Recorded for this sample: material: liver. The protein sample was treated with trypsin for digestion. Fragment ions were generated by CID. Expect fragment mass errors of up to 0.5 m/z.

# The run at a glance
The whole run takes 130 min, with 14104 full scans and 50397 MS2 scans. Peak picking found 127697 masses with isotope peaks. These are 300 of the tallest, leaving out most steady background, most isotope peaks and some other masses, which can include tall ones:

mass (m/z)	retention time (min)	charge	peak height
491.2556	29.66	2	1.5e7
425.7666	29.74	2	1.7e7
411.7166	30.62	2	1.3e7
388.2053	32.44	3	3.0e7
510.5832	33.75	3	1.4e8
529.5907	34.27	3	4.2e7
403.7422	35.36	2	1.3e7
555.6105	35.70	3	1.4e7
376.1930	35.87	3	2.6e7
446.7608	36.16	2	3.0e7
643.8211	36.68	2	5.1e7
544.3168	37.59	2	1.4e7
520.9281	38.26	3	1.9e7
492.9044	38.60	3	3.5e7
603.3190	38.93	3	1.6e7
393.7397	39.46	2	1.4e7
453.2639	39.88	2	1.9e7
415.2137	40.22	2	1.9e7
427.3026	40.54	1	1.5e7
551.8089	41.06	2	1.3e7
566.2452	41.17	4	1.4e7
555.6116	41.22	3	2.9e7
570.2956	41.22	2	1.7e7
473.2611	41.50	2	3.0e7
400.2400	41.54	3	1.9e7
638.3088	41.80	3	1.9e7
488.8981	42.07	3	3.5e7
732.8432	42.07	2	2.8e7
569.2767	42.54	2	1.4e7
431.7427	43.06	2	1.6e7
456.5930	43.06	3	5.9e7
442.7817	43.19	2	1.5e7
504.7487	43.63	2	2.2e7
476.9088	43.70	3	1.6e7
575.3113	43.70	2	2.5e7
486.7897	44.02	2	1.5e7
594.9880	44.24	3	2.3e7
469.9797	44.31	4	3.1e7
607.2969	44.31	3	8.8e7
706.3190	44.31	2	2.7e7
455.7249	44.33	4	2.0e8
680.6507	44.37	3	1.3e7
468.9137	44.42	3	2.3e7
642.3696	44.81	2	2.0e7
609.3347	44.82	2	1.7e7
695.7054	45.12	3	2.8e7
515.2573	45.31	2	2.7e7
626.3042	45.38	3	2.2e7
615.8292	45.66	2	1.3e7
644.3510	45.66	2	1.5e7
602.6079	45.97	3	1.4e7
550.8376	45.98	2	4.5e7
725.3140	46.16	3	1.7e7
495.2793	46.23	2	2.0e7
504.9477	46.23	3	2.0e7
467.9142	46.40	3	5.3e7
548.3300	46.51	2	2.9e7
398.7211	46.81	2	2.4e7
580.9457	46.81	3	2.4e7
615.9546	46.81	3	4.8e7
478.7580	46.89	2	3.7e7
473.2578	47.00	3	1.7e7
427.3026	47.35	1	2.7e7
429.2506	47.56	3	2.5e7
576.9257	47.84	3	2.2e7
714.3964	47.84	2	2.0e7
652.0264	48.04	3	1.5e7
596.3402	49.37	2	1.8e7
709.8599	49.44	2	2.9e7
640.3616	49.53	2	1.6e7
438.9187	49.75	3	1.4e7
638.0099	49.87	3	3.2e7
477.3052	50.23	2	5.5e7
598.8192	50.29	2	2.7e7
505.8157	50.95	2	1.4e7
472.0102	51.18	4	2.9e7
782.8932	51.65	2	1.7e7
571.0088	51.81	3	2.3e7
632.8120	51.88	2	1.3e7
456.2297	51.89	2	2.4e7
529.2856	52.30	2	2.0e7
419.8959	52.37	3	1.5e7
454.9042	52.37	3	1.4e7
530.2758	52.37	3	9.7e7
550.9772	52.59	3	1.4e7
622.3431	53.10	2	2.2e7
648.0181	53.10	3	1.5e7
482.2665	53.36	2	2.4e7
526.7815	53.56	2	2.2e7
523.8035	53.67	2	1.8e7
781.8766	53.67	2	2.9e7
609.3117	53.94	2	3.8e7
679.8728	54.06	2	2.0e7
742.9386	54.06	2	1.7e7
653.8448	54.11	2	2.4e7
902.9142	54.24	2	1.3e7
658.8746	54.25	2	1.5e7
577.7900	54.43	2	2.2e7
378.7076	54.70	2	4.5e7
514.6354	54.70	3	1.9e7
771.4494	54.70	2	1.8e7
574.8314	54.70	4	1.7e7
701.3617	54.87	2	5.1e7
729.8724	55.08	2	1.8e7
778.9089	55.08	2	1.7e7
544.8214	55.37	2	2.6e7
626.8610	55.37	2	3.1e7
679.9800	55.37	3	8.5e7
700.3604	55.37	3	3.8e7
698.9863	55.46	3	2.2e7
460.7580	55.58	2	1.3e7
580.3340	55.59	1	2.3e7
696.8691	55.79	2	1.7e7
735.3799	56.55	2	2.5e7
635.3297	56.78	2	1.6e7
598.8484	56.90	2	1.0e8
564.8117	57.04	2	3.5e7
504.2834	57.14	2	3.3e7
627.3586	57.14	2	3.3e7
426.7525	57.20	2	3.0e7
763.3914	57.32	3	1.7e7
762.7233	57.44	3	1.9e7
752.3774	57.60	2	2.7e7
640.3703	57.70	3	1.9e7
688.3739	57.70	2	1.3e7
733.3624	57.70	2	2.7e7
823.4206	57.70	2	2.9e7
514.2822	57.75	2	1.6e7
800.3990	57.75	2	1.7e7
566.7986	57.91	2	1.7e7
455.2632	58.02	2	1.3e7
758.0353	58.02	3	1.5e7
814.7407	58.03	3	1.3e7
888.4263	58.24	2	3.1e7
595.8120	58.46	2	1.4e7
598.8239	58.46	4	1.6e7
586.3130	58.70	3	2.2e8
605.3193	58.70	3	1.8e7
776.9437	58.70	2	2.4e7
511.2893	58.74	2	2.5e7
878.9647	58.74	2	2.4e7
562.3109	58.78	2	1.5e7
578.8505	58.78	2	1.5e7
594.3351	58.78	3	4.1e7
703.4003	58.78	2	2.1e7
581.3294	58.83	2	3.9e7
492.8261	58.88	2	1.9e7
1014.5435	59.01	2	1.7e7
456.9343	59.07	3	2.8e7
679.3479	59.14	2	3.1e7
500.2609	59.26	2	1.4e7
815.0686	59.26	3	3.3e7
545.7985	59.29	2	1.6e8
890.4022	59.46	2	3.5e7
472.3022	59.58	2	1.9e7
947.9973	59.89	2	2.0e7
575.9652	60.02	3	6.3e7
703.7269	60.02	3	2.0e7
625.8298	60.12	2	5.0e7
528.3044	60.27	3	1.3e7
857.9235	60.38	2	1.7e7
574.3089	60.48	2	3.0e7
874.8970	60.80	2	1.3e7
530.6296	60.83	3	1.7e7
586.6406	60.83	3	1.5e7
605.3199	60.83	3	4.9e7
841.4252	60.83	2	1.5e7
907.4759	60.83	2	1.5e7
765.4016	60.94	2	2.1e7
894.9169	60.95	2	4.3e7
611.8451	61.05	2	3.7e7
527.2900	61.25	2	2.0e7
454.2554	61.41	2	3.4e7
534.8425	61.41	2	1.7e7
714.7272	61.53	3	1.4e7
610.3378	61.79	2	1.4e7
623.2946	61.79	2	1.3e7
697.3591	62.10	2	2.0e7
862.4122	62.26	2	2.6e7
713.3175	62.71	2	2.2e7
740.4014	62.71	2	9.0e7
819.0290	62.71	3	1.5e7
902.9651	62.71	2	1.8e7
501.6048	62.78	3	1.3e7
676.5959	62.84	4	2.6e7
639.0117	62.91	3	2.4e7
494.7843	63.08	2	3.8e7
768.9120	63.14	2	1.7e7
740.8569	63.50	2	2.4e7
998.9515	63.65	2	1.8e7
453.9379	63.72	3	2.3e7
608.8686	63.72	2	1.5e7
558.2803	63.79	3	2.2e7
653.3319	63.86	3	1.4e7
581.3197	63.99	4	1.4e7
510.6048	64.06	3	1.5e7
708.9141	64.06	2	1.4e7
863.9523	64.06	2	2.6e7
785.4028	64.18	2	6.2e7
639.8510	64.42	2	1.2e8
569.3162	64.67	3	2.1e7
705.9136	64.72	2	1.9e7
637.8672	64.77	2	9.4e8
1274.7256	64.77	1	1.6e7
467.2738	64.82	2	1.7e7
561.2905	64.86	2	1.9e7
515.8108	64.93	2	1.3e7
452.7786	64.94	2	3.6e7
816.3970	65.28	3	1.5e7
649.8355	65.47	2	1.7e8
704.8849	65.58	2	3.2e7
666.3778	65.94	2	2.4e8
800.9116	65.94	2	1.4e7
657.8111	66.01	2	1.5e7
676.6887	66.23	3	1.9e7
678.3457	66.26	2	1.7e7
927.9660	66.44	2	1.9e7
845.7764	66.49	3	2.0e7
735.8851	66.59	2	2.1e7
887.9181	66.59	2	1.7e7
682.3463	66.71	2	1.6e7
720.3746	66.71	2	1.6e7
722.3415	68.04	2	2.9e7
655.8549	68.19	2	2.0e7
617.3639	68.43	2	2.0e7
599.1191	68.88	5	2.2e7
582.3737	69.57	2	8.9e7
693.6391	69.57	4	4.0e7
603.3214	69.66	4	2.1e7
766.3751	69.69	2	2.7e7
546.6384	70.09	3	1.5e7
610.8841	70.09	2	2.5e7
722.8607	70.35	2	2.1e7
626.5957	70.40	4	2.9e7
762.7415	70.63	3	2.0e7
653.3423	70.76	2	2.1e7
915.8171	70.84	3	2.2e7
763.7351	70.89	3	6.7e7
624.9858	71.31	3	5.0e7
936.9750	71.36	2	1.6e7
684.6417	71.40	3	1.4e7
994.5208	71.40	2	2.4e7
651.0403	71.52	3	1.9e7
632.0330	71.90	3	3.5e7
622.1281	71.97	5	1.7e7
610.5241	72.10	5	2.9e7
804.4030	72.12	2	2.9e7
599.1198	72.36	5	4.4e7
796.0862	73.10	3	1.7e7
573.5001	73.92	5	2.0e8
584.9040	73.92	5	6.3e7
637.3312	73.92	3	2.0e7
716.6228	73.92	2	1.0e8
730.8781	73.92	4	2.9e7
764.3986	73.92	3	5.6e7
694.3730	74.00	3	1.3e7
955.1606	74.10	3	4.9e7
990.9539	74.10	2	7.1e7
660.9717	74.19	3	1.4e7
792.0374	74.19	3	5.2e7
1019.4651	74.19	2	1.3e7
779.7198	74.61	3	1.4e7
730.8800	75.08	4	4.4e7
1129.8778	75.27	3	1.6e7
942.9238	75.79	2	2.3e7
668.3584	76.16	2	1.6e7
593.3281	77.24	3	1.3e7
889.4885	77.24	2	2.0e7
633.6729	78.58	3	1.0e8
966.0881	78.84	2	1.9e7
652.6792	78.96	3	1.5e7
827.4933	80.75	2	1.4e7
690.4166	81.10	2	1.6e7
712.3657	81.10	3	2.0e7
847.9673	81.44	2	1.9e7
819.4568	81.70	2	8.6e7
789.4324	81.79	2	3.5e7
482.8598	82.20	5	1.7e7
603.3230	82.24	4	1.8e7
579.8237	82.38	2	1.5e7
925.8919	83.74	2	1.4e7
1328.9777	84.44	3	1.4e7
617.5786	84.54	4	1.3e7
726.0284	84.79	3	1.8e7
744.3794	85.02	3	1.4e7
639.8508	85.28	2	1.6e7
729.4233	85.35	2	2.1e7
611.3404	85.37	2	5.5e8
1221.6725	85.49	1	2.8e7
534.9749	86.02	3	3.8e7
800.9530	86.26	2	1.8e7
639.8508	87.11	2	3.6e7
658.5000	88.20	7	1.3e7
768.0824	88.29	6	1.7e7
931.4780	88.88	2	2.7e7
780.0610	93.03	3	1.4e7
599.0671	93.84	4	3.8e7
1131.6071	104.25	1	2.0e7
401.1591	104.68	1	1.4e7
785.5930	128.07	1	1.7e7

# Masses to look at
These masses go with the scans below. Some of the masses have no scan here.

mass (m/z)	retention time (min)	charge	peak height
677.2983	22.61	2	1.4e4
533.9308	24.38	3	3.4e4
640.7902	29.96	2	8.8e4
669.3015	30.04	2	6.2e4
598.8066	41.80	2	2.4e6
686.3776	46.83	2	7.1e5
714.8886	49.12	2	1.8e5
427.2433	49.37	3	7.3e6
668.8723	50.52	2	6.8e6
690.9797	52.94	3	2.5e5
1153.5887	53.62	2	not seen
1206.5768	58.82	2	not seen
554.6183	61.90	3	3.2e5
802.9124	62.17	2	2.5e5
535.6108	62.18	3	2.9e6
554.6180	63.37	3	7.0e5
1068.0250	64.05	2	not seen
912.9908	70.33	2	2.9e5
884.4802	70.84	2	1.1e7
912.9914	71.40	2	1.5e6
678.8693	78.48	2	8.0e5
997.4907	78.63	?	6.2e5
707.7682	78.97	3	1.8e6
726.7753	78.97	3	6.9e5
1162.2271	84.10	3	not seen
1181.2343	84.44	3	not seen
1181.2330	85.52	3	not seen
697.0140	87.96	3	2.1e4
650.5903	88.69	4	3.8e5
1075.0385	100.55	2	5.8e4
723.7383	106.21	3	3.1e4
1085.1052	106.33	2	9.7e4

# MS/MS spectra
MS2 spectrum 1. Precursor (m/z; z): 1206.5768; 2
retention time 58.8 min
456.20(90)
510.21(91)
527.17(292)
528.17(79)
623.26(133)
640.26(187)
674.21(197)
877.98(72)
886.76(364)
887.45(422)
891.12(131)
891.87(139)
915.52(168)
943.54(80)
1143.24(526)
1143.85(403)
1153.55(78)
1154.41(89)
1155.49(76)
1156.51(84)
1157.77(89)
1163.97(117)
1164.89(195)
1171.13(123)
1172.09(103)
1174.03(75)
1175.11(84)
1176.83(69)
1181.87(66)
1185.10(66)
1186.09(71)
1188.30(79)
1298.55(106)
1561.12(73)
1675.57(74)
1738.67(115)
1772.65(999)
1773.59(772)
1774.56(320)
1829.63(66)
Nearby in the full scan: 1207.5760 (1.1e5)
Peak labels: y16 at 1772.65, y16 isotope at 1773.59, y16 2+ at 886.76, b5 at 527.17, y6 at 674.21, b6 at 640.26, b6-NH3 at 623.26, b16 at 1738.67, b4 at 456.20, y17 2+ at 943.54, b5 isotope at 528.17, y15 at 1675.57, y16-H2O 2+ at 877.98
ID: [Carbamidomethyl]-AIVDALPPPC[Carbamidomethyl]ESAC[Carbamidomethyl]SLPTDVDK
Reliability: very low
Could also be: AIVD[Carbamidomethyl]ALPPPC[Carbamidomethyl]ESAC[Carbamidomethyl]SLPTDVDK (very low)

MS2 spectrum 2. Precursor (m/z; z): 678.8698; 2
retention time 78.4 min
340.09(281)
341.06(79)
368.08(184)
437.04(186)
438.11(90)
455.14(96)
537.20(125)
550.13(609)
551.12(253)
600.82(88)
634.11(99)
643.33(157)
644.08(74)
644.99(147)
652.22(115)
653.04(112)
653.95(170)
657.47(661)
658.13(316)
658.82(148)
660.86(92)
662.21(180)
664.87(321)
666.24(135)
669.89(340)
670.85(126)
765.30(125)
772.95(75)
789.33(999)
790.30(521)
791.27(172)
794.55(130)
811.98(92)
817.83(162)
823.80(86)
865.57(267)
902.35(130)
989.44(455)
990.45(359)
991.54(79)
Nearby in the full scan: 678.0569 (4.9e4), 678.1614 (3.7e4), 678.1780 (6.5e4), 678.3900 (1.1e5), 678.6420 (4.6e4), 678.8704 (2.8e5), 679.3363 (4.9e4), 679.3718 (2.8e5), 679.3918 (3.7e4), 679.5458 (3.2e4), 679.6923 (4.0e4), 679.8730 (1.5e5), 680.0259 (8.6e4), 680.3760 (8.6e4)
Peak labels: y7 at 789.33, b4-H2O at 550.13, y7 isotope at 790.30, y9 at 989.44, y9 isotope at 990.45, precursor-H2O 2+ at 669.89, a2 at 340.09, b4-H2O isotope at 551.12, b3-H2O at 437.04, b2 at 368.08, y8 at 902.35, b3 at 455.14
ID: [Carbamidomethyl]-YFSLPSVIFAR
Reliability: very low

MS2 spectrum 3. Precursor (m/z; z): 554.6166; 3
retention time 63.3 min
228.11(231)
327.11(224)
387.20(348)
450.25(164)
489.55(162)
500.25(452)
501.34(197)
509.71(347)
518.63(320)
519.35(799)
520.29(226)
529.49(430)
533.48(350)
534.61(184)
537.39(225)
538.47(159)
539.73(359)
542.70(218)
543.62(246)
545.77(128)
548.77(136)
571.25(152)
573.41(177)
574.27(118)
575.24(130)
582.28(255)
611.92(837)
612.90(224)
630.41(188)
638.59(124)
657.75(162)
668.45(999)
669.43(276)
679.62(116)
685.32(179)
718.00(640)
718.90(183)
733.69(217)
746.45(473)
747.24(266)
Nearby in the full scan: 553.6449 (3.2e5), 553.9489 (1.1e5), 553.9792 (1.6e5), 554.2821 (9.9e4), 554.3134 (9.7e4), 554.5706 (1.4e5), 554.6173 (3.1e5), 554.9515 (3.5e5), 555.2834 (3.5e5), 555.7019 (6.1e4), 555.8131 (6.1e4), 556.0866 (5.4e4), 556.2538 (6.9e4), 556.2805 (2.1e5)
Peak labels: y12 2+ at 668.45, y11 2+ at 611.92, y13 2+ at 718.00, y14 2+ at 746.45, b7-H2O 2+ at 387.20, y9 2+ at 509.71, b10 2+ at 518.63, b2 at 228.11, b3 at 327.11, precursor-H2O 3+ at 548.77
ID: [Carbamidomethyl]-LGVLGFFSTGDQHAR
Reliability: very low

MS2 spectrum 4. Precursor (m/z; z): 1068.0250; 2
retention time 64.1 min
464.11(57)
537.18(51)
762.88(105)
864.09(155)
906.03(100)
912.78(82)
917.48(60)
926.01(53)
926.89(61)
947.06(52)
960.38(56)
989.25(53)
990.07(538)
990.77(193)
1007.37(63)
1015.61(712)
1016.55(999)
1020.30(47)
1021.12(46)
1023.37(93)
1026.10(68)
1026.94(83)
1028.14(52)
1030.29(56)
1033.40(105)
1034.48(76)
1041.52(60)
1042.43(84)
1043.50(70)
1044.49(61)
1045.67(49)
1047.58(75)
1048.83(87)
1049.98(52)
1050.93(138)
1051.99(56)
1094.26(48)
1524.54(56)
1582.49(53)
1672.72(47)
Peak labels: b11-H2O at 1023.37, b11 at 1041.52, y4 at 464.11, y18 2+ at 926.01
ID: [Carbamidomethyl]-GAVVGIDLGTTNSC[Carbamidomethyl]VAVMEGK
Reliability: low

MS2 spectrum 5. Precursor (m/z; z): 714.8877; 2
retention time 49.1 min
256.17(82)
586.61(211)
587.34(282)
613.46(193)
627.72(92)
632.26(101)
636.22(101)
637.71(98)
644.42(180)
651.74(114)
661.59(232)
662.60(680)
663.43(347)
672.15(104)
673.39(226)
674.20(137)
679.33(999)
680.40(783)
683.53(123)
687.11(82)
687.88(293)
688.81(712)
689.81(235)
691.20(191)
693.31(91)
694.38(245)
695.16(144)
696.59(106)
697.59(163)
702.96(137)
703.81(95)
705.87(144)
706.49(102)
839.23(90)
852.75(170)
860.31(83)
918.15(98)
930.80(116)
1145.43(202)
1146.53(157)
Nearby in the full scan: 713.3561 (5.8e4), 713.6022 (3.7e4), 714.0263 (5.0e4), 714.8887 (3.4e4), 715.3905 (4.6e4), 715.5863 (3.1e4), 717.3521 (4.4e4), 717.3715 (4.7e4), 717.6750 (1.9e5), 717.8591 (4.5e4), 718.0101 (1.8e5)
Peak labels: y10 at 1145.43, y10 isotope at 1146.53, precursor-H2O 2+ at 705.87, a2 at 256.17
ID: [Carbamidomethyl]-ILNAQELQSEVK
Reliability: very low

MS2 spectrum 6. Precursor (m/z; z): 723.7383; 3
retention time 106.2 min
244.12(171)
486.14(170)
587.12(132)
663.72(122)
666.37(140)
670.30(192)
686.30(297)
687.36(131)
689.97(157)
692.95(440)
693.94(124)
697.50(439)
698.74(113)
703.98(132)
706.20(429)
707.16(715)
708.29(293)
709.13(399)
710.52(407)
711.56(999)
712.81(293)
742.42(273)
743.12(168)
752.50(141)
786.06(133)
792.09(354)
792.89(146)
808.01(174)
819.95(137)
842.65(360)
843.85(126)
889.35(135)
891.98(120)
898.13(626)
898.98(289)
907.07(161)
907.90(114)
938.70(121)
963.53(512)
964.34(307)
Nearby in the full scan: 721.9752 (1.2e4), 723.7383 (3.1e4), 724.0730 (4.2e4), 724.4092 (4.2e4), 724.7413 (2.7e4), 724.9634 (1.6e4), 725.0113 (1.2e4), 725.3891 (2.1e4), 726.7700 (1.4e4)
Peak labels: b19-H2O 2+ at 898.13, b20 2+ at 963.53, b15 2+ at 692.95, b18 2+ at 842.65, b17 2+ at 792.09, y6 at 686.30, b16 2+ at 742.42, y2 at 244.12, y4 at 486.14, y14 2+ at 743.12, b19 2+ at 907.07, y5 at 587.12, y6 isotope at 687.36
ID: LDAAGVASLLTTAEAVVTEIPK
Reliability: high

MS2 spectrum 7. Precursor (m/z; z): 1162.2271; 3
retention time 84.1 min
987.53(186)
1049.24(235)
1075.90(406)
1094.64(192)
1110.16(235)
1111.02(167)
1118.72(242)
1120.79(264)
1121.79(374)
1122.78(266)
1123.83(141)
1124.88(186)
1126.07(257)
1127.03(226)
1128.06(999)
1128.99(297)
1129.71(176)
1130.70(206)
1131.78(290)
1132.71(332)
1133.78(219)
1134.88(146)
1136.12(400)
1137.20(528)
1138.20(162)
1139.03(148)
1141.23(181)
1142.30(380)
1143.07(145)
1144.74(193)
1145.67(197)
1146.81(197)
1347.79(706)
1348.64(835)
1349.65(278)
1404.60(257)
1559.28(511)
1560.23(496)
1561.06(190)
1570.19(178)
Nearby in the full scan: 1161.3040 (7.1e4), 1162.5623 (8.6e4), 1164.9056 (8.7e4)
Peak labels: b21 2+ at 1128.06, y23 2+ at 1347.79, y24 2+ at 1404.60
ID: DASLSGFLPSFQHFATQAIHVGQEPEQWNSR
Reliability: low

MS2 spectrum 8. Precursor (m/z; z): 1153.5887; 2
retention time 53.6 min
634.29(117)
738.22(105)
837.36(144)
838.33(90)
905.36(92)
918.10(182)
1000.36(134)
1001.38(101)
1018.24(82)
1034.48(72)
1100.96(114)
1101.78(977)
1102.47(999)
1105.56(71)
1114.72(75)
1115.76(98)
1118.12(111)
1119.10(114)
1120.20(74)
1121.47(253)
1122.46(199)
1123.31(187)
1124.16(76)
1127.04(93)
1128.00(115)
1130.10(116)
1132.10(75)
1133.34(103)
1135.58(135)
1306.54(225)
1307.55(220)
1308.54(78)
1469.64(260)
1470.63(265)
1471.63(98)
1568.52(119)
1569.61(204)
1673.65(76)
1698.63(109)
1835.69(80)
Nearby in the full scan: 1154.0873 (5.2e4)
Peak labels: y14 isotope at 1470.63, y14 at 1469.64, y11 at 1121.47, y13 at 1306.54, y13 isotope at 1307.55, y11 isotope at 1122.46, y17 2+ at 918.10, b8 at 837.36, b9 at 1000.36, y6 at 634.29, b7 at 738.22, b9 isotope at 1001.38, y9 at 905.36, b8 isotope at 838.33, y19 2+ at 1018.24, y10 at 1034.48
ID: TGLSIHEVYGQSETGISSATLR
Reliability: high

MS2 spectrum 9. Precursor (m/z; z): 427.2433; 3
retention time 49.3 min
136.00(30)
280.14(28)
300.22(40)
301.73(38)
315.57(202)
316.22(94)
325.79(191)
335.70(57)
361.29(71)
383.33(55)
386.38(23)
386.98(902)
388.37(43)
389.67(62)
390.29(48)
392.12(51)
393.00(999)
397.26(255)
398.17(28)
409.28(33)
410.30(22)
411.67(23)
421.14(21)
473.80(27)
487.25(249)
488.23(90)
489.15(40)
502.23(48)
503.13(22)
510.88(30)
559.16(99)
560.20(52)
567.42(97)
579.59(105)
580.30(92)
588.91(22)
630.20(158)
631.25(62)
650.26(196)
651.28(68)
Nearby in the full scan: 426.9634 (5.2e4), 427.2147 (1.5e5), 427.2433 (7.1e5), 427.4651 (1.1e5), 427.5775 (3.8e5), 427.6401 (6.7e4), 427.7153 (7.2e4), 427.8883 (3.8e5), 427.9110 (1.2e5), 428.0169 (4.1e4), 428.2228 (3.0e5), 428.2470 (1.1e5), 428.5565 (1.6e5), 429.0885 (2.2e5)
Peak labels: b7 2+ at 397.26, y5 at 487.25, b6 2+ at 315.57, y6 at 650.26, y6 2+ at 325.79, b6 at 630.20, b5 at 559.16, b11 2+ at 567.42, y5 isotope at 488.23, y7 2+ at 361.29, y6 isotope at 651.28, y8 2+ at 389.67, b6 isotope at 631.25, b4 at 502.23, imm Y at 136.00, b4 isotope at 503.13
ID: RTPFGAYGGLLK
Reliability: very high

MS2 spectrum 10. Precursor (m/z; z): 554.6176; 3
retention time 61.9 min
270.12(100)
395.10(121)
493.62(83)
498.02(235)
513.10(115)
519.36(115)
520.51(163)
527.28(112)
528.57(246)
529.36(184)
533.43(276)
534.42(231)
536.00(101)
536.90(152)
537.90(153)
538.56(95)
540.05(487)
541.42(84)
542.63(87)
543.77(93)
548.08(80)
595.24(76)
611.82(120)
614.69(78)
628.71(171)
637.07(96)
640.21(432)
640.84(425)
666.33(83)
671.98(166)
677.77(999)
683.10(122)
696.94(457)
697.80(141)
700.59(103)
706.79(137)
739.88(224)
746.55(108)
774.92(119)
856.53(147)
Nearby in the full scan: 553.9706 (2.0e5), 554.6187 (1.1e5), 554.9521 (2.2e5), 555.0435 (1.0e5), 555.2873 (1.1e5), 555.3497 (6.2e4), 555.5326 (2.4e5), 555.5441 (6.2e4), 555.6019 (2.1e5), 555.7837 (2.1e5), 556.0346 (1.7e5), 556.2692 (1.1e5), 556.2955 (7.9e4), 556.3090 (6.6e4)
Peak labels: y12 2+ at 696.94, y11 2+ at 640.21, y10 2+ or b12 2+ at 611.82, y14 2+ at 774.92, y13 2+ at 746.55, b3 at 270.12, y9 2+ at 538.56, y5-NH3 at 666.33, b11 2+ at 548.08
ID: LGVLGFFSTGDQH[Carbamidomethyl]AR
Reliability: low
Could also be: LGVLGFFSTGD[Carbamidomethyl]QHAR (very low)

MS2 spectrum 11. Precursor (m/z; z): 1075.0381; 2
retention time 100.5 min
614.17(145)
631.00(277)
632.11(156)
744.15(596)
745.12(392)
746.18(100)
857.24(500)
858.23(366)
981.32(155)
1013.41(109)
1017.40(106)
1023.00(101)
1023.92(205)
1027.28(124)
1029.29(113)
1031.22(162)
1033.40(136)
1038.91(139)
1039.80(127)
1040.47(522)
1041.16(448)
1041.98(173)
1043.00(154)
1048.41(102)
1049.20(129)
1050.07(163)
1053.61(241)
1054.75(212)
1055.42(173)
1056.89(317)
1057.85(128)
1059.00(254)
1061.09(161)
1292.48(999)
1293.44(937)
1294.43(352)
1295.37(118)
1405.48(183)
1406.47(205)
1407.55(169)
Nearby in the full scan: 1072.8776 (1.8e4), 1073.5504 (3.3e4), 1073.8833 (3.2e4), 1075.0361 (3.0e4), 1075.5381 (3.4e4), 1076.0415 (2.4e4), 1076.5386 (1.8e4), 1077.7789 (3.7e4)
Peak labels: y12 at 1292.48, y12 isotope at 1293.44, b6 at 744.15, b7 at 857.24, b5 at 631.00, y13 at 1405.48, b9 at 1055.42, y9 at 981.32, y6 at 614.17
ID: [Gln->pyro-Glu]-QEFGWIIPTLM[Oxidation]GYPLAEGK
Reliability: high

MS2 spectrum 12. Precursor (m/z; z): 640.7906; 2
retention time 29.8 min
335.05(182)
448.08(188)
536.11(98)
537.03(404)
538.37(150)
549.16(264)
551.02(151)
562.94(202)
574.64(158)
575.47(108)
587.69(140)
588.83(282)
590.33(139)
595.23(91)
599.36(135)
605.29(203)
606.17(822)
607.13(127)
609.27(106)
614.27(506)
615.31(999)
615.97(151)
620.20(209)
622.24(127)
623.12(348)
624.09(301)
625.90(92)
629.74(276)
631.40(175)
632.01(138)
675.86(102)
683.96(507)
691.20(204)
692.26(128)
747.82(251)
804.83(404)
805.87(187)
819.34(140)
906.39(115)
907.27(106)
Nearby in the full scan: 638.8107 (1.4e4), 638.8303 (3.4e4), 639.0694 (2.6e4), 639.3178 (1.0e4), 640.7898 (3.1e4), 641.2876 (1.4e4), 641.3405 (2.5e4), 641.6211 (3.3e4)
Peak labels: y4 at 549.16, y5 at 620.20, y6 at 691.20, y3 at 448.08, y2 at 335.05, y7 at 819.34, y8 at 906.39
ID: GEGMSQAATIC[Carbamidomethyl]R
Reliability: high

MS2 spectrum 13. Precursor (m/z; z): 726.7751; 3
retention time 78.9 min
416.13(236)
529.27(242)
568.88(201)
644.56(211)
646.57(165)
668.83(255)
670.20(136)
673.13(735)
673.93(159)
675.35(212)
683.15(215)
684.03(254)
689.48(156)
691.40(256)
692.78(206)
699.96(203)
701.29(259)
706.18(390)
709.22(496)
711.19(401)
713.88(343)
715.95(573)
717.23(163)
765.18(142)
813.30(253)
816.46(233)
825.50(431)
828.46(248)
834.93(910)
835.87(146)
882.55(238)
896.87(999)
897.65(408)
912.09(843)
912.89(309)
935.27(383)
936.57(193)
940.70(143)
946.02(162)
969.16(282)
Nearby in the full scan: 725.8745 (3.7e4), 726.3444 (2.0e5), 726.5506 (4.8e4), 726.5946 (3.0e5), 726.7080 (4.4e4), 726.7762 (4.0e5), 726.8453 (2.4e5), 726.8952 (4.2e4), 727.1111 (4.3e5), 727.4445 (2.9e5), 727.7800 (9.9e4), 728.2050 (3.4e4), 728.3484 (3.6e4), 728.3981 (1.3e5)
Peak labels: y17 2+ at 912.09, b16 2+ at 825.50, y7 at 813.30, y4 at 529.27, y3 at 416.13, b16-H2O 2+ at 816.46, y10 2+ at 568.88, b18 2+ at 946.02
ID: [Carbamidomethyl]-GQLPPGPKPLPILGNLLQLR
Reliability: very low

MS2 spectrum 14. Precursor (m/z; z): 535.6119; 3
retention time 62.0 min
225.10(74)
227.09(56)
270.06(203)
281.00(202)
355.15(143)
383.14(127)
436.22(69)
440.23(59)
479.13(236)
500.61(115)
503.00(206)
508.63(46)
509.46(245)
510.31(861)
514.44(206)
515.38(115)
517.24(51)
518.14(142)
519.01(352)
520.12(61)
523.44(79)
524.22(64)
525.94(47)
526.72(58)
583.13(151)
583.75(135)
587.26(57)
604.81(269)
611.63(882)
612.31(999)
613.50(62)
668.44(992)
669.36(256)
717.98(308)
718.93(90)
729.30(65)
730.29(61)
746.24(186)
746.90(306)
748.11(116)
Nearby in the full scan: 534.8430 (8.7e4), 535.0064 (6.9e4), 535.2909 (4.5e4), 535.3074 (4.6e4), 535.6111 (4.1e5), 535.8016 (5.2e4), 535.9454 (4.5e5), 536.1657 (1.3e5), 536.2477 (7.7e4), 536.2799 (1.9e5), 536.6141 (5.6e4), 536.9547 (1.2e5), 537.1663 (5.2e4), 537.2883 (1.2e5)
Peak labels: y12 2+ at 668.44, y11 2+ or b12 2+ at 611.63, y13 2+ at 717.98, y9 2+ at 509.46, y13 3+ at 479.13, b3 at 270.06, y14 2+ at 746.24, y10 2+ at 583.13, a4 at 355.15, y3 or b4 at 383.14, y9-H2O 2+ at 500.61, y8 2+ at 436.22, b5 at 440.23, b6 at 587.26
ID: LGVLGFFSTGDQHAR
Reliability: very high

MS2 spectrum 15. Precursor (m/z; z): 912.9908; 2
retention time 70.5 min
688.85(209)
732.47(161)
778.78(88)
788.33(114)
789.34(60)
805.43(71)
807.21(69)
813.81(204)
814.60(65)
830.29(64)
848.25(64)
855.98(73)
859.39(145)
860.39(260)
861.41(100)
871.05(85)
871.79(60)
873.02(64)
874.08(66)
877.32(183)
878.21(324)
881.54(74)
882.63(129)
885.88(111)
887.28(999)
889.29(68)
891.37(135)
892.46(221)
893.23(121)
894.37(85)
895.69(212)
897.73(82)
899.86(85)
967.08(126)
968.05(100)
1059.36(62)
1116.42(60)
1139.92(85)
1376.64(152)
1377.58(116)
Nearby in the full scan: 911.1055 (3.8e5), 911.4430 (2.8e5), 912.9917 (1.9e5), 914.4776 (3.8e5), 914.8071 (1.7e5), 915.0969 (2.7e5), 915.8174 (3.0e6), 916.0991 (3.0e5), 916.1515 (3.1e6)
Peak labels: y12 2+ at 688.85, y14 2+ at 813.81, y13 2+ at 732.47, y12 at 1376.64, y7 at 859.39, y12 isotope at 1377.58, y6 at 788.33, y9 at 1059.36, y6 isotope at 789.34, y10 at 1116.42
ID: VVYSPYGSLATE[Carbamidomethyl]ILQK
Reliability: very low

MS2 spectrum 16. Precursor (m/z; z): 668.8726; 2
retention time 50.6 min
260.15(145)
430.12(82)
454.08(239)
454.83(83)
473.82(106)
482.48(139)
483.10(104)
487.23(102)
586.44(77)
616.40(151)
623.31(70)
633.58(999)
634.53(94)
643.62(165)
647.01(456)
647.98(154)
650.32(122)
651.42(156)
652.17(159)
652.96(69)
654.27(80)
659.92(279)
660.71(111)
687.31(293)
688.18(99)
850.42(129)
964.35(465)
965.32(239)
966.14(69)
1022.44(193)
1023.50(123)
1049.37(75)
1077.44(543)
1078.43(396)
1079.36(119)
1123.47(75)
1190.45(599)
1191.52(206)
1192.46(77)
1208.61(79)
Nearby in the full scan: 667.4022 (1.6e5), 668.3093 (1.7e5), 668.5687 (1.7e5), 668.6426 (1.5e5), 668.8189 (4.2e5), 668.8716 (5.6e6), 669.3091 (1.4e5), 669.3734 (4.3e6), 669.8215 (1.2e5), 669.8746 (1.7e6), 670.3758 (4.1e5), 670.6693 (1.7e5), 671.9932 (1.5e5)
Relative to scan 9, this peptide measures about 57.02 Da heavier. Shared peaks include scan 9's y5 and y6. Shifted by that mass: that scan's b5 to 616.40, b6 to 687.31.
Peak labels: b11 at 1190.45, b10 at 1077.44, b9 at 964.35, b10 isotope at 1078.43, b6 at 687.31, precursor-H2O 2+ at 659.92, b9 isotope at 965.32, b11 isotope at 1191.52, y10 at 1022.44, b5 at 616.40, y2 at 260.15, b7 at 850.42, y10 isotope at 1023.50, y6 at 650.32, y5 at 487.23, b6 isotope at 688.18, y4 at 430.12, a10 at 1049.37, y11 at 1123.47
ID: [Carbamidomethyl]-RTPFGAYGGLLK
Reliability: moderate

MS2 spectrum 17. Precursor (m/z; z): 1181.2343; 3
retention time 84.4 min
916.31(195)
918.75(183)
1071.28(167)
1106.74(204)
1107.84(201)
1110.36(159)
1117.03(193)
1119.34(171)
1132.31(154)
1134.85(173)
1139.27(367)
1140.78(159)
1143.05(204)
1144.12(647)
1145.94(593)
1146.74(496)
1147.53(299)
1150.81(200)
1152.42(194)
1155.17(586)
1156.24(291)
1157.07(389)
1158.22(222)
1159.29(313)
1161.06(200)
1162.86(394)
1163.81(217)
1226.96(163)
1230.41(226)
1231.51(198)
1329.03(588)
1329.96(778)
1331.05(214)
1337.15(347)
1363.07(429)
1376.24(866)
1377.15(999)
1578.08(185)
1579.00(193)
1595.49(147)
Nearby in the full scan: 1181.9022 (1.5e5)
Peak labels: y23 2+ at 1376.24, b21 2+ at 1157.07, y10 at 1230.41, y30 3+ at 1143.05, y10 isotope at 1231.51, y7 at 916.31, y27 2+ at 1578.08, y15 2+ at 918.75, y29 3+ at 1119.34
ID: DASLSGFLPSFQHFATQAIH[Carbamidomethyl]VGQEPEQWNSR
Reliability: very low
Could also be: DASLSGFLPSFQH[Carbamidomethyl]FATQAIHVGQEPEQWNSR (very low)

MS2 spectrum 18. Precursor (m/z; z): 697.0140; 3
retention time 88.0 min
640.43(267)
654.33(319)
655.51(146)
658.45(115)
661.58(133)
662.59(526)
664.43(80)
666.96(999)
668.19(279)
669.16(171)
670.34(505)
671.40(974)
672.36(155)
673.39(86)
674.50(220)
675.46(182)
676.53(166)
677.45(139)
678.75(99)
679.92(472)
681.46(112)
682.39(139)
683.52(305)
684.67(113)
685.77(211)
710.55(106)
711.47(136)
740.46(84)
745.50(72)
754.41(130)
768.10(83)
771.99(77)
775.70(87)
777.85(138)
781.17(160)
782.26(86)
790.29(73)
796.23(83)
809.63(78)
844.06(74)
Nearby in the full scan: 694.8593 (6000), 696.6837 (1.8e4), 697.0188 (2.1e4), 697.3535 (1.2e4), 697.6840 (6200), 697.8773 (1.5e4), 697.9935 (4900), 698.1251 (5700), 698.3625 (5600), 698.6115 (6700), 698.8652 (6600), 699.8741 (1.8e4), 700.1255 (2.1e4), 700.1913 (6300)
Peak labels: b11 2+ or y16 3+ at 654.33, b13 2+ at 754.41, y14 2+ at 844.06, b13-H2O 2+ at 745.50
ID: GAC[Carbamidomethyl]ILNMLRDYLSADTFK picked at isotope +1
Reliability: low

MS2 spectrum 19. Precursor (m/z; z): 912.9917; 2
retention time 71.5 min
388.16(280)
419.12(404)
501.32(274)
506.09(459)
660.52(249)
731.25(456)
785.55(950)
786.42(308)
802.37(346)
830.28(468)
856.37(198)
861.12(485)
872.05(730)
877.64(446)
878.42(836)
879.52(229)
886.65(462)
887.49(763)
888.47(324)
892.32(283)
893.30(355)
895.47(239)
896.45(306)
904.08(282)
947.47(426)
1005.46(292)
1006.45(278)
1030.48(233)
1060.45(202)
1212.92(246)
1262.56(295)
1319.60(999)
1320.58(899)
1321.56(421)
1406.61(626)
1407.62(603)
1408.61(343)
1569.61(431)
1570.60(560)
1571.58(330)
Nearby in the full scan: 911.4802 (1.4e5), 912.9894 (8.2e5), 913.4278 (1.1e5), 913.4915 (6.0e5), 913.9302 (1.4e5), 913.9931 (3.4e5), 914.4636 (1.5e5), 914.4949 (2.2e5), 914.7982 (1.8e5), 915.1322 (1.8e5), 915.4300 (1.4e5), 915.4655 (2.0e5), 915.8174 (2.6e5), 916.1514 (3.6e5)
Peak labels: y12 at 1319.60, y14 2+ at 785.55, y12 isotope at 1320.58, y13 at 1406.61, y13 isotope at 1407.62, b4 at 506.09, y6 at 731.25, y14 at 1569.61, b3 at 419.12, y7 at 802.37, b9-H2O at 1005.46, b8-H2O at 892.32, precursor-H2O 2+ at 904.08, y3 at 388.16, y4 at 501.32, y12 2+ at 660.52
ID: [Carbamidomethyl]-VVYSPYGSLATEILQK
Reliability: very low

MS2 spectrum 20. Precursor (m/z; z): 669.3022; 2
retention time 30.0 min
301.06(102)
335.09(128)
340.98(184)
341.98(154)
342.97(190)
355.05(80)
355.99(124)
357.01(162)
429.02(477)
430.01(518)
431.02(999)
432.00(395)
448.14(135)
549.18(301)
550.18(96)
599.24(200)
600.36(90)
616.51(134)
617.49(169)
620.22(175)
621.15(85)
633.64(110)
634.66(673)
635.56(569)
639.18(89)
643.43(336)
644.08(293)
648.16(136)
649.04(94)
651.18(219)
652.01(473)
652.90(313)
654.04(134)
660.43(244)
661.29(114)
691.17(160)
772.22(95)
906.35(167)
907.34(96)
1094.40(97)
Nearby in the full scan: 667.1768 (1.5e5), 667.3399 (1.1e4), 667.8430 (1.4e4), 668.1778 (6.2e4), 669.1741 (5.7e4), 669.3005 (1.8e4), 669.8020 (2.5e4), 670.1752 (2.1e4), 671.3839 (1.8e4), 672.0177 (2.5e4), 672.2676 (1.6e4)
Compared with scan 12, this peptide measures about 57.02 Da heavier. Shared peaks include that scan's y2, y3, y4, y5, y6 and y8.
Peak labels: y4 at 549.18, precursor-H2O 2+ at 660.43, y5 at 620.22, y8 at 906.35, y6 at 691.17, y3 at 448.14, y2 at 335.09, b3 at 301.06, y10 at 1094.40, y4 isotope at 550.18, y8 isotope at 907.34, b8-NH3 at 772.22, y5 isotope at 621.15
ID: [Carbamidomethyl]-GEGMSQAATIC[Carbamidomethyl]R
Reliability: moderate

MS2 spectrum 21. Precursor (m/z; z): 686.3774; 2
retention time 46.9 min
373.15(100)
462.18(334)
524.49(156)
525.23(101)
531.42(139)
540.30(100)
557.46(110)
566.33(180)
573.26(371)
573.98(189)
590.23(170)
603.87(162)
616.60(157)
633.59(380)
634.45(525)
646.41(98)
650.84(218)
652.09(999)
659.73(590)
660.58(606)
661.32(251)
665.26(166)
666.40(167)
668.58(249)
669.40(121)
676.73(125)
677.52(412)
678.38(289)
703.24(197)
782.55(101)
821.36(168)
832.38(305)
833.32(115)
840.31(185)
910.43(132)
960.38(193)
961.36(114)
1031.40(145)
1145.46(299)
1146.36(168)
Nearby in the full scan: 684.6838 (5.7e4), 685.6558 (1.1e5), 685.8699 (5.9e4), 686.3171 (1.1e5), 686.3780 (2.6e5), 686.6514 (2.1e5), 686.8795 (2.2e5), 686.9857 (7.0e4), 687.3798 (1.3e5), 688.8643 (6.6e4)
Peak labels: precursor-H2O 2+ at 677.52, y10 2+ at 573.26, y4 at 462.18, y7 at 832.38, y10 at 1145.46, y6 at 703.24, y8 at 960.38, y5 at 590.23, y10 isotope at 1146.36, y9 at 1031.40, b8 at 910.43, y7 isotope at 833.32, y8 isotope at 961.36, b5 at 540.30
ID: ILNAQELQSEVK
Reliability: very high

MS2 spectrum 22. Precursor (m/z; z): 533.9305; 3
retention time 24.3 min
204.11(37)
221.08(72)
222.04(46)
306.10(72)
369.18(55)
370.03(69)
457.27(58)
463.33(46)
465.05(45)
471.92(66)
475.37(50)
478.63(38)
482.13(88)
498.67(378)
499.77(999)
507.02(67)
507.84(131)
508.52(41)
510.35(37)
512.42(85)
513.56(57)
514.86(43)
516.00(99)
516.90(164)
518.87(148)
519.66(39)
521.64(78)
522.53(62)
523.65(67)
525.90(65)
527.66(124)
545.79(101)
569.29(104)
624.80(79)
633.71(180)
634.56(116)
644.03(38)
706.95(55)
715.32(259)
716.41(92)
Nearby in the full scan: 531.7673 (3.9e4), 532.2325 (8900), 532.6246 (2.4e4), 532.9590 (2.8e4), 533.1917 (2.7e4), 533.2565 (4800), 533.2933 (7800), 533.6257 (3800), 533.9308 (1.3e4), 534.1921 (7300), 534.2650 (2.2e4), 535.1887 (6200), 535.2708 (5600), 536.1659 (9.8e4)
Peak labels: y13 2+ at 715.32, y12 2+ at 633.71, y10-H2O 2+ at 516.90, y11 2+ at 569.29, a2 at 306.10, y10 2+ at 525.90, y9 2+ at 457.27, b3 at 463.33, y2 at 204.11
ID: [Carbamidomethyl]-IYESHVGISSHEGK
Reliability: high

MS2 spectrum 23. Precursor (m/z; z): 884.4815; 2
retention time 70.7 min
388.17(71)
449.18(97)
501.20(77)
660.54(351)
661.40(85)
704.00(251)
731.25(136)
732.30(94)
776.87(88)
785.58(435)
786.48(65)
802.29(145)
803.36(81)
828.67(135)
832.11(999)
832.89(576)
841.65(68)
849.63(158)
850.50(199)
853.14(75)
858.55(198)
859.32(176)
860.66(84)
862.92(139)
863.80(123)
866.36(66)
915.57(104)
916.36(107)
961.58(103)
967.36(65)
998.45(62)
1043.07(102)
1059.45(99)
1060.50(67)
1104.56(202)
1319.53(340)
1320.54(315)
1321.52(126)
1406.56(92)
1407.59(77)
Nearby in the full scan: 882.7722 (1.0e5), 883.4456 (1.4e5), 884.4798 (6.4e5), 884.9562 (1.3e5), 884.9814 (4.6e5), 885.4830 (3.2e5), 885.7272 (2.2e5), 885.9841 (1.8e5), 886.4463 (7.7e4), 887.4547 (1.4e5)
Peak labels: y14 2+ at 785.58, y12 2+ at 660.54, y12 at 1319.53, y12 isotope at 1320.54, y13 2+ at 704.00, y7 at 802.29, y6 at 731.25, y8 at 915.57, y10 at 1059.45, b4 at 449.18, y13 at 1406.56, y7 isotope at 803.36, y13 isotope at 1407.59, y4 at 501.20, b8 at 853.14, y3 at 388.17, y10 isotope at 1060.50
ID: VVYSPYGSLATEILQK
Reliability: very high

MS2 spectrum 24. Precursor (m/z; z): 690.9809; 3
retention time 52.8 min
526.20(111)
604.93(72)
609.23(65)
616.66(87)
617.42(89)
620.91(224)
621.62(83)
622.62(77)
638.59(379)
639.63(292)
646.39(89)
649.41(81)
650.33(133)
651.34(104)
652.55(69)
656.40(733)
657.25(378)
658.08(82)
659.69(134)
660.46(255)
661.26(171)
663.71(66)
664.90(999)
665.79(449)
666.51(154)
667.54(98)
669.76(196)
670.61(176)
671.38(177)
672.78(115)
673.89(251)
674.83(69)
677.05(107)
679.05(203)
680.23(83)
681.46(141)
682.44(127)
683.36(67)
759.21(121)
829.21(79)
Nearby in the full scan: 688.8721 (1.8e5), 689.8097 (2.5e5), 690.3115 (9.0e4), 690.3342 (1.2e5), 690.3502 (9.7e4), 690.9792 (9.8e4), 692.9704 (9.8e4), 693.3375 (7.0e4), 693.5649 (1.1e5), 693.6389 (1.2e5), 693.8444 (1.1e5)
Peak labels: b11 2+ at 660.46, y6 at 681.46, b6 at 759.21
ID: [Carbamidomethyl]-DKDDDLPQFTSAGESFNK
Reliability: very low

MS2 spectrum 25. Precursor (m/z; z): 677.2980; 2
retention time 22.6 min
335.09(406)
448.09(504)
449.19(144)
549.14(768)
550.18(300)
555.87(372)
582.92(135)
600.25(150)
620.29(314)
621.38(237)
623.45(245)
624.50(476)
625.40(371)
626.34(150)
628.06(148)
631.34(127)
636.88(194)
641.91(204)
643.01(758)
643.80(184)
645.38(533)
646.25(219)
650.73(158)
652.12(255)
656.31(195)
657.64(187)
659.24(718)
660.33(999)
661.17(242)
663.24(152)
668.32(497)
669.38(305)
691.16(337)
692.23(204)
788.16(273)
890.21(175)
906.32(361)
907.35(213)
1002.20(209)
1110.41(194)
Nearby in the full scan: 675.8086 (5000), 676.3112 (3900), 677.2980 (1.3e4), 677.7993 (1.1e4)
Peak labels: y4 at 549.14, b4 or y3 at 448.09, precursor-H2O 2+ at 668.32, y2 at 335.09, y10 2+ at 555.87, y8 at 906.32, y6 at 691.16, y5 at 620.29, y4 isotope at 550.18, b8-NH3 at 788.16, y8 isotope at 907.35, b10-NH3 at 1002.20, y10 at 1110.41, b6 at 663.24
ID: [Carbamidomethyl]-GEGM[Oxidation]SQAATIC[Carbamidomethyl]R
Reliability: low
Could also be: GE[Carbamidomethyl]GM[Oxidation]SQAATIC[Carbamidomethyl]R (very low)

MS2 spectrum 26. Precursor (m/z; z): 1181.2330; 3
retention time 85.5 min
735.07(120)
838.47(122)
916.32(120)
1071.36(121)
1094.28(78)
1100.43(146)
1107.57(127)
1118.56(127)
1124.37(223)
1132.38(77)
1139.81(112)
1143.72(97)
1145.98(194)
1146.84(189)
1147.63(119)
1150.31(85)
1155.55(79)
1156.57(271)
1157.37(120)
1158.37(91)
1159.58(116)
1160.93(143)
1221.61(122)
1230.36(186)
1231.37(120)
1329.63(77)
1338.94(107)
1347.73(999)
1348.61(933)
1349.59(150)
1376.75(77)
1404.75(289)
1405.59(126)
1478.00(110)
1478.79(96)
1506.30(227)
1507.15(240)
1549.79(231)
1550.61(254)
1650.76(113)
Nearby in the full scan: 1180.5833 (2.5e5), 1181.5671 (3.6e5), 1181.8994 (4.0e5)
Peak labels: y23 2+ at 1347.73, b21 2+ at 1156.57, y27 2+ at 1549.79, y26 2+ at 1506.30, y10 at 1230.36, y29 3+ at 1100.43, y28 3+ at 1071.36, y7 at 916.32, y10 isotope at 1231.37, b7 at 735.07, y14 at 1650.76, y25 2+ at 1478.00, y9-H2O at 1155.55, y11 at 1329.63
ID: [Carbamidomethyl]-DASLSGFLPSFQHFATQAIHVGQEPEQWNSR
Reliability: very low

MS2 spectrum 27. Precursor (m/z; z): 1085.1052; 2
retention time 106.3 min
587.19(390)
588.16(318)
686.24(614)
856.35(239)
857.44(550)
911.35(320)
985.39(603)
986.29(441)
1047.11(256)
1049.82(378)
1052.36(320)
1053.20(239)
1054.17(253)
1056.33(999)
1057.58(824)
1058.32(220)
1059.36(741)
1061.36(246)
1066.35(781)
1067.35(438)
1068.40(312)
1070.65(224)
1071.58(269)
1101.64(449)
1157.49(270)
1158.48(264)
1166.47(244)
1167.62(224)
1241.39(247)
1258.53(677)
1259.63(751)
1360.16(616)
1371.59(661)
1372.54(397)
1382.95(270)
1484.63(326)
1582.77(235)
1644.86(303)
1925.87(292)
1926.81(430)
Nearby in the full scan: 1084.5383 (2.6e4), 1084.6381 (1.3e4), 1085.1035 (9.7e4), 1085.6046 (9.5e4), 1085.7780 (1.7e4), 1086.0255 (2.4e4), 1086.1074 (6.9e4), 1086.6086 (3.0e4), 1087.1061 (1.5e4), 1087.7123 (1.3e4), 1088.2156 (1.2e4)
Peak labels: y10 at 1056.33, y12 at 1258.53, y13 at 1371.59, y6 at 686.24, y9 at 985.39, y9 isotope at 986.29, b20 isotope at 1926.81, y13 isotope at 1372.54, y5 at 587.19, y14 at 1484.63, b10 at 911.35, b20 at 1925.87, y11 at 1157.49, b13-H2O at 1166.47, y8 at 856.35, b17 at 1582.77, b13-H2O isotope at 1167.62
ID: LDAAGVASLLTTAEAVVTEIPK
Reliability: high

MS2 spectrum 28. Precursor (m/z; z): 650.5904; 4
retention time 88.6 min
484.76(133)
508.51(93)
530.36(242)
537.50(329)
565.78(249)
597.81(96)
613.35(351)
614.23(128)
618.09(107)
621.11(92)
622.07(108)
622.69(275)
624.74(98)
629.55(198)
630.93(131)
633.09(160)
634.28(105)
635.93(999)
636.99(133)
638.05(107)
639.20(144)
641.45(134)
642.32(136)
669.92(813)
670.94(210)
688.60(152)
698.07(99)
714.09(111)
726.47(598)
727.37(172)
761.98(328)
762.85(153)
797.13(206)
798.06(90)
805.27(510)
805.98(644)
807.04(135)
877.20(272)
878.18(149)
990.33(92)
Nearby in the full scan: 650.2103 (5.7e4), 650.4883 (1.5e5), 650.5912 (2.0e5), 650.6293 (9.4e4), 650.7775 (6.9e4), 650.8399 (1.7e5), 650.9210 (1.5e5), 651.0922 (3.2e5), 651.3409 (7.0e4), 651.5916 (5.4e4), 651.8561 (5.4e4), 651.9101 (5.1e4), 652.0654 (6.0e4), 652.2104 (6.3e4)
Peak labels: y10 2+ at 669.92, y11 2+ at 726.47, y13 2+ at 805.27, y9 2+ at 613.35, y13 3+ at 537.50, y12 2+ at 761.98, b7 at 877.20, b7 isotope at 878.18, y12 3+ at 508.51, b8 at 990.33
ID: LPC[Carbamidomethyl]VEDYLSAILNRVC[Carbamidomethyl]LLH[Carbamidomethyl]EK
Reliability: very low
Could also be: LPC[Carbamidomethyl]VEDYLSAILNRVC[Carbamidomethyl]LLHE[Carbamidomethyl]K (very low)

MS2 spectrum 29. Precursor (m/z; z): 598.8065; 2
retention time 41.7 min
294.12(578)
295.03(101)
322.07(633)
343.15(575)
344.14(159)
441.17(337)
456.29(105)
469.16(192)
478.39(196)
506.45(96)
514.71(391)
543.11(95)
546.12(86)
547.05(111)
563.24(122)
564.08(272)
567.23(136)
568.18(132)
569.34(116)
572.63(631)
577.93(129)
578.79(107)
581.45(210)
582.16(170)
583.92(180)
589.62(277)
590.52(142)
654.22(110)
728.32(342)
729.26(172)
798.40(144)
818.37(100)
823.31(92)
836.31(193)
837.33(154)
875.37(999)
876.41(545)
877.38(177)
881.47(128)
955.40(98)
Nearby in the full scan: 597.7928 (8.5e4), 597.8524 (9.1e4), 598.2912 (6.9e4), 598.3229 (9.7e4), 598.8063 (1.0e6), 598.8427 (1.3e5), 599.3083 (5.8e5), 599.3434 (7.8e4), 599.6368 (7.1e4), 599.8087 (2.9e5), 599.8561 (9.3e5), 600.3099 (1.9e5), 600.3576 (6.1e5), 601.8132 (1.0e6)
Peak labels: y8 at 875.37, b2 at 322.07, a2 at 294.12, y3 at 343.15, y8 isotope at 876.41, y7 at 728.32, a3 at 441.17, precursor-H2O 2+ at 589.62, b7-H2O at 836.31, b3 at 469.16, y7 isotope at 729.26, b5 at 654.22, y4 at 456.29
ID: [Carbamidomethyl]-TYFQGSLPAR
Reliability: low

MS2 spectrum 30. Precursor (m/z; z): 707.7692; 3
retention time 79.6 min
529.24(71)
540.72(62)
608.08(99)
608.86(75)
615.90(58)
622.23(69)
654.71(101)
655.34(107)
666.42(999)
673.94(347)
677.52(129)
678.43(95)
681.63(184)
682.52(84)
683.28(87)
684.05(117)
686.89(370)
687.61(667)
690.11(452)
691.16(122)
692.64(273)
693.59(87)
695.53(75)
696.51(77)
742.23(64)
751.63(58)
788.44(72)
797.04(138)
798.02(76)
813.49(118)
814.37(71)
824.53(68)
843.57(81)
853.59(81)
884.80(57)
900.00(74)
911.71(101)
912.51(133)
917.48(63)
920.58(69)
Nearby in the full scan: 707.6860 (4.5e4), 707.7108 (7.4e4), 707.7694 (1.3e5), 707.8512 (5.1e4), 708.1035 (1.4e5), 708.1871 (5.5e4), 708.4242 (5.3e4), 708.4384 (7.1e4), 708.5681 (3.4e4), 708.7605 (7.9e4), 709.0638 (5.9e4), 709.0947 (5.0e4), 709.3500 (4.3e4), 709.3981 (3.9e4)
Peak labels: y12 2+ at 673.94, b16 2+ at 797.04, y17 2+ at 912.51, y7 at 813.49, b13 2+ at 655.34, b17 2+ at 853.59, y4 at 529.24, y7 isotope at 814.37, b18 2+ at 917.48
ID: GQLPPGPKPLPILGNLLQLR
Reliability: high

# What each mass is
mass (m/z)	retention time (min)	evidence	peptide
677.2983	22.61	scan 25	[Carbamidomethyl]-GEGM[Oxidation]SQAATIC[Carbamidomethyl]R (only a guess)
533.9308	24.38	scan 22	[Carbamidomethyl]-IYESHVGISSHEGK
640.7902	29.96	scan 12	GEGMSQAATIC[Carbamidomethyl]R
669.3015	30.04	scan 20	[Carbamidomethyl]-GEGMSQAATIC[Carbamidomethyl]R (uncertain)
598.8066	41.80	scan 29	[Carbamidomethyl]-TYFQGSLPAR (uncertain)
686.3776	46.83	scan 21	ILNAQELQSEVK
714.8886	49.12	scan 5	[Carbamidomethyl]-ILNAQELQSEVK (only a guess)
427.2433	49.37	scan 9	RTPFGAYGGLLK
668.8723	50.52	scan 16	[Carbamidomethyl]-RTPFGAYGGLLK (uncertain)
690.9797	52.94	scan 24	[Carbamidomethyl]-DKDDDLPQFTSAGESFNK (only a guess)
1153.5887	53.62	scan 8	TGLSIHEVYGQSETGISSATLR
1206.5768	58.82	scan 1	[Carbamidomethyl]-AIVDALPPPC[Carbamidomethyl]ESAC[Carbamidomethyl]SLPTDVDK (only a guess)
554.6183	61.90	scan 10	LGVLGFFSTGDQH[Carbamidomethyl]AR (uncertain)
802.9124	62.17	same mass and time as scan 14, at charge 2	LGVLGFFSTGDQHAR
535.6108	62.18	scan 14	LGVLGFFSTGDQHAR
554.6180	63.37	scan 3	[Carbamidomethyl]-LGVLGFFSTGDQHAR (only a guess)
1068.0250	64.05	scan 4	[Carbamidomethyl]-GAVVGIDLGTTNSC[Carbamidomethyl]VAVMEGK (only a guess)
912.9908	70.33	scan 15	VVYSPYGSLATE[Carbamidomethyl]ILQK (only a guess)
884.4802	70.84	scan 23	VVYSPYGSLATEILQK
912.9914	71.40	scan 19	[Carbamidomethyl]-VVYSPYGSLATEILQK (only a guess)
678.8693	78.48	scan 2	[Carbamidomethyl]-YFSLPSVIFAR (only a guess)
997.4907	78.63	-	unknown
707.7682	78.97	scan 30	GQLPPGPKPLPILGNLLQLR
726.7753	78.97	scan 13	[Carbamidomethyl]-GQLPPGPKPLPILGNLLQLR (only a guess)
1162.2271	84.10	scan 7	DASLSGFLPSFQHFATQAIHVGQEPEQWNSR (uncertain)
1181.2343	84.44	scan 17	DASLSGFLPSFQHFATQAIH[Carbamidomethyl]VGQEPEQWNSR (only a guess)
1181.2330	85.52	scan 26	[Carbamidomethyl]-DASLSGFLPSFQHFATQAIHVGQEPEQWNSR (only a guess)
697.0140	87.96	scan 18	GAC[Carbamidomethyl]ILNMLRDYLSADTFK picked at isotope +1 (only a guess)
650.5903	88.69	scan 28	LPC[Carbamidomethyl]VEDYLSAILNRVC[Carbamidomethyl]LLH[Carbamidomethyl]EK (only a guess)
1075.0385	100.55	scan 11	[Gln->pyro-Glu]-QEFGWIIPTLM[Oxidation]GYPLAEGK
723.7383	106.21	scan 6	LDAAGVASLLTTAEAVVTEIPK
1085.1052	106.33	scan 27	LDAAGVASLLTTAEAVVTEIPK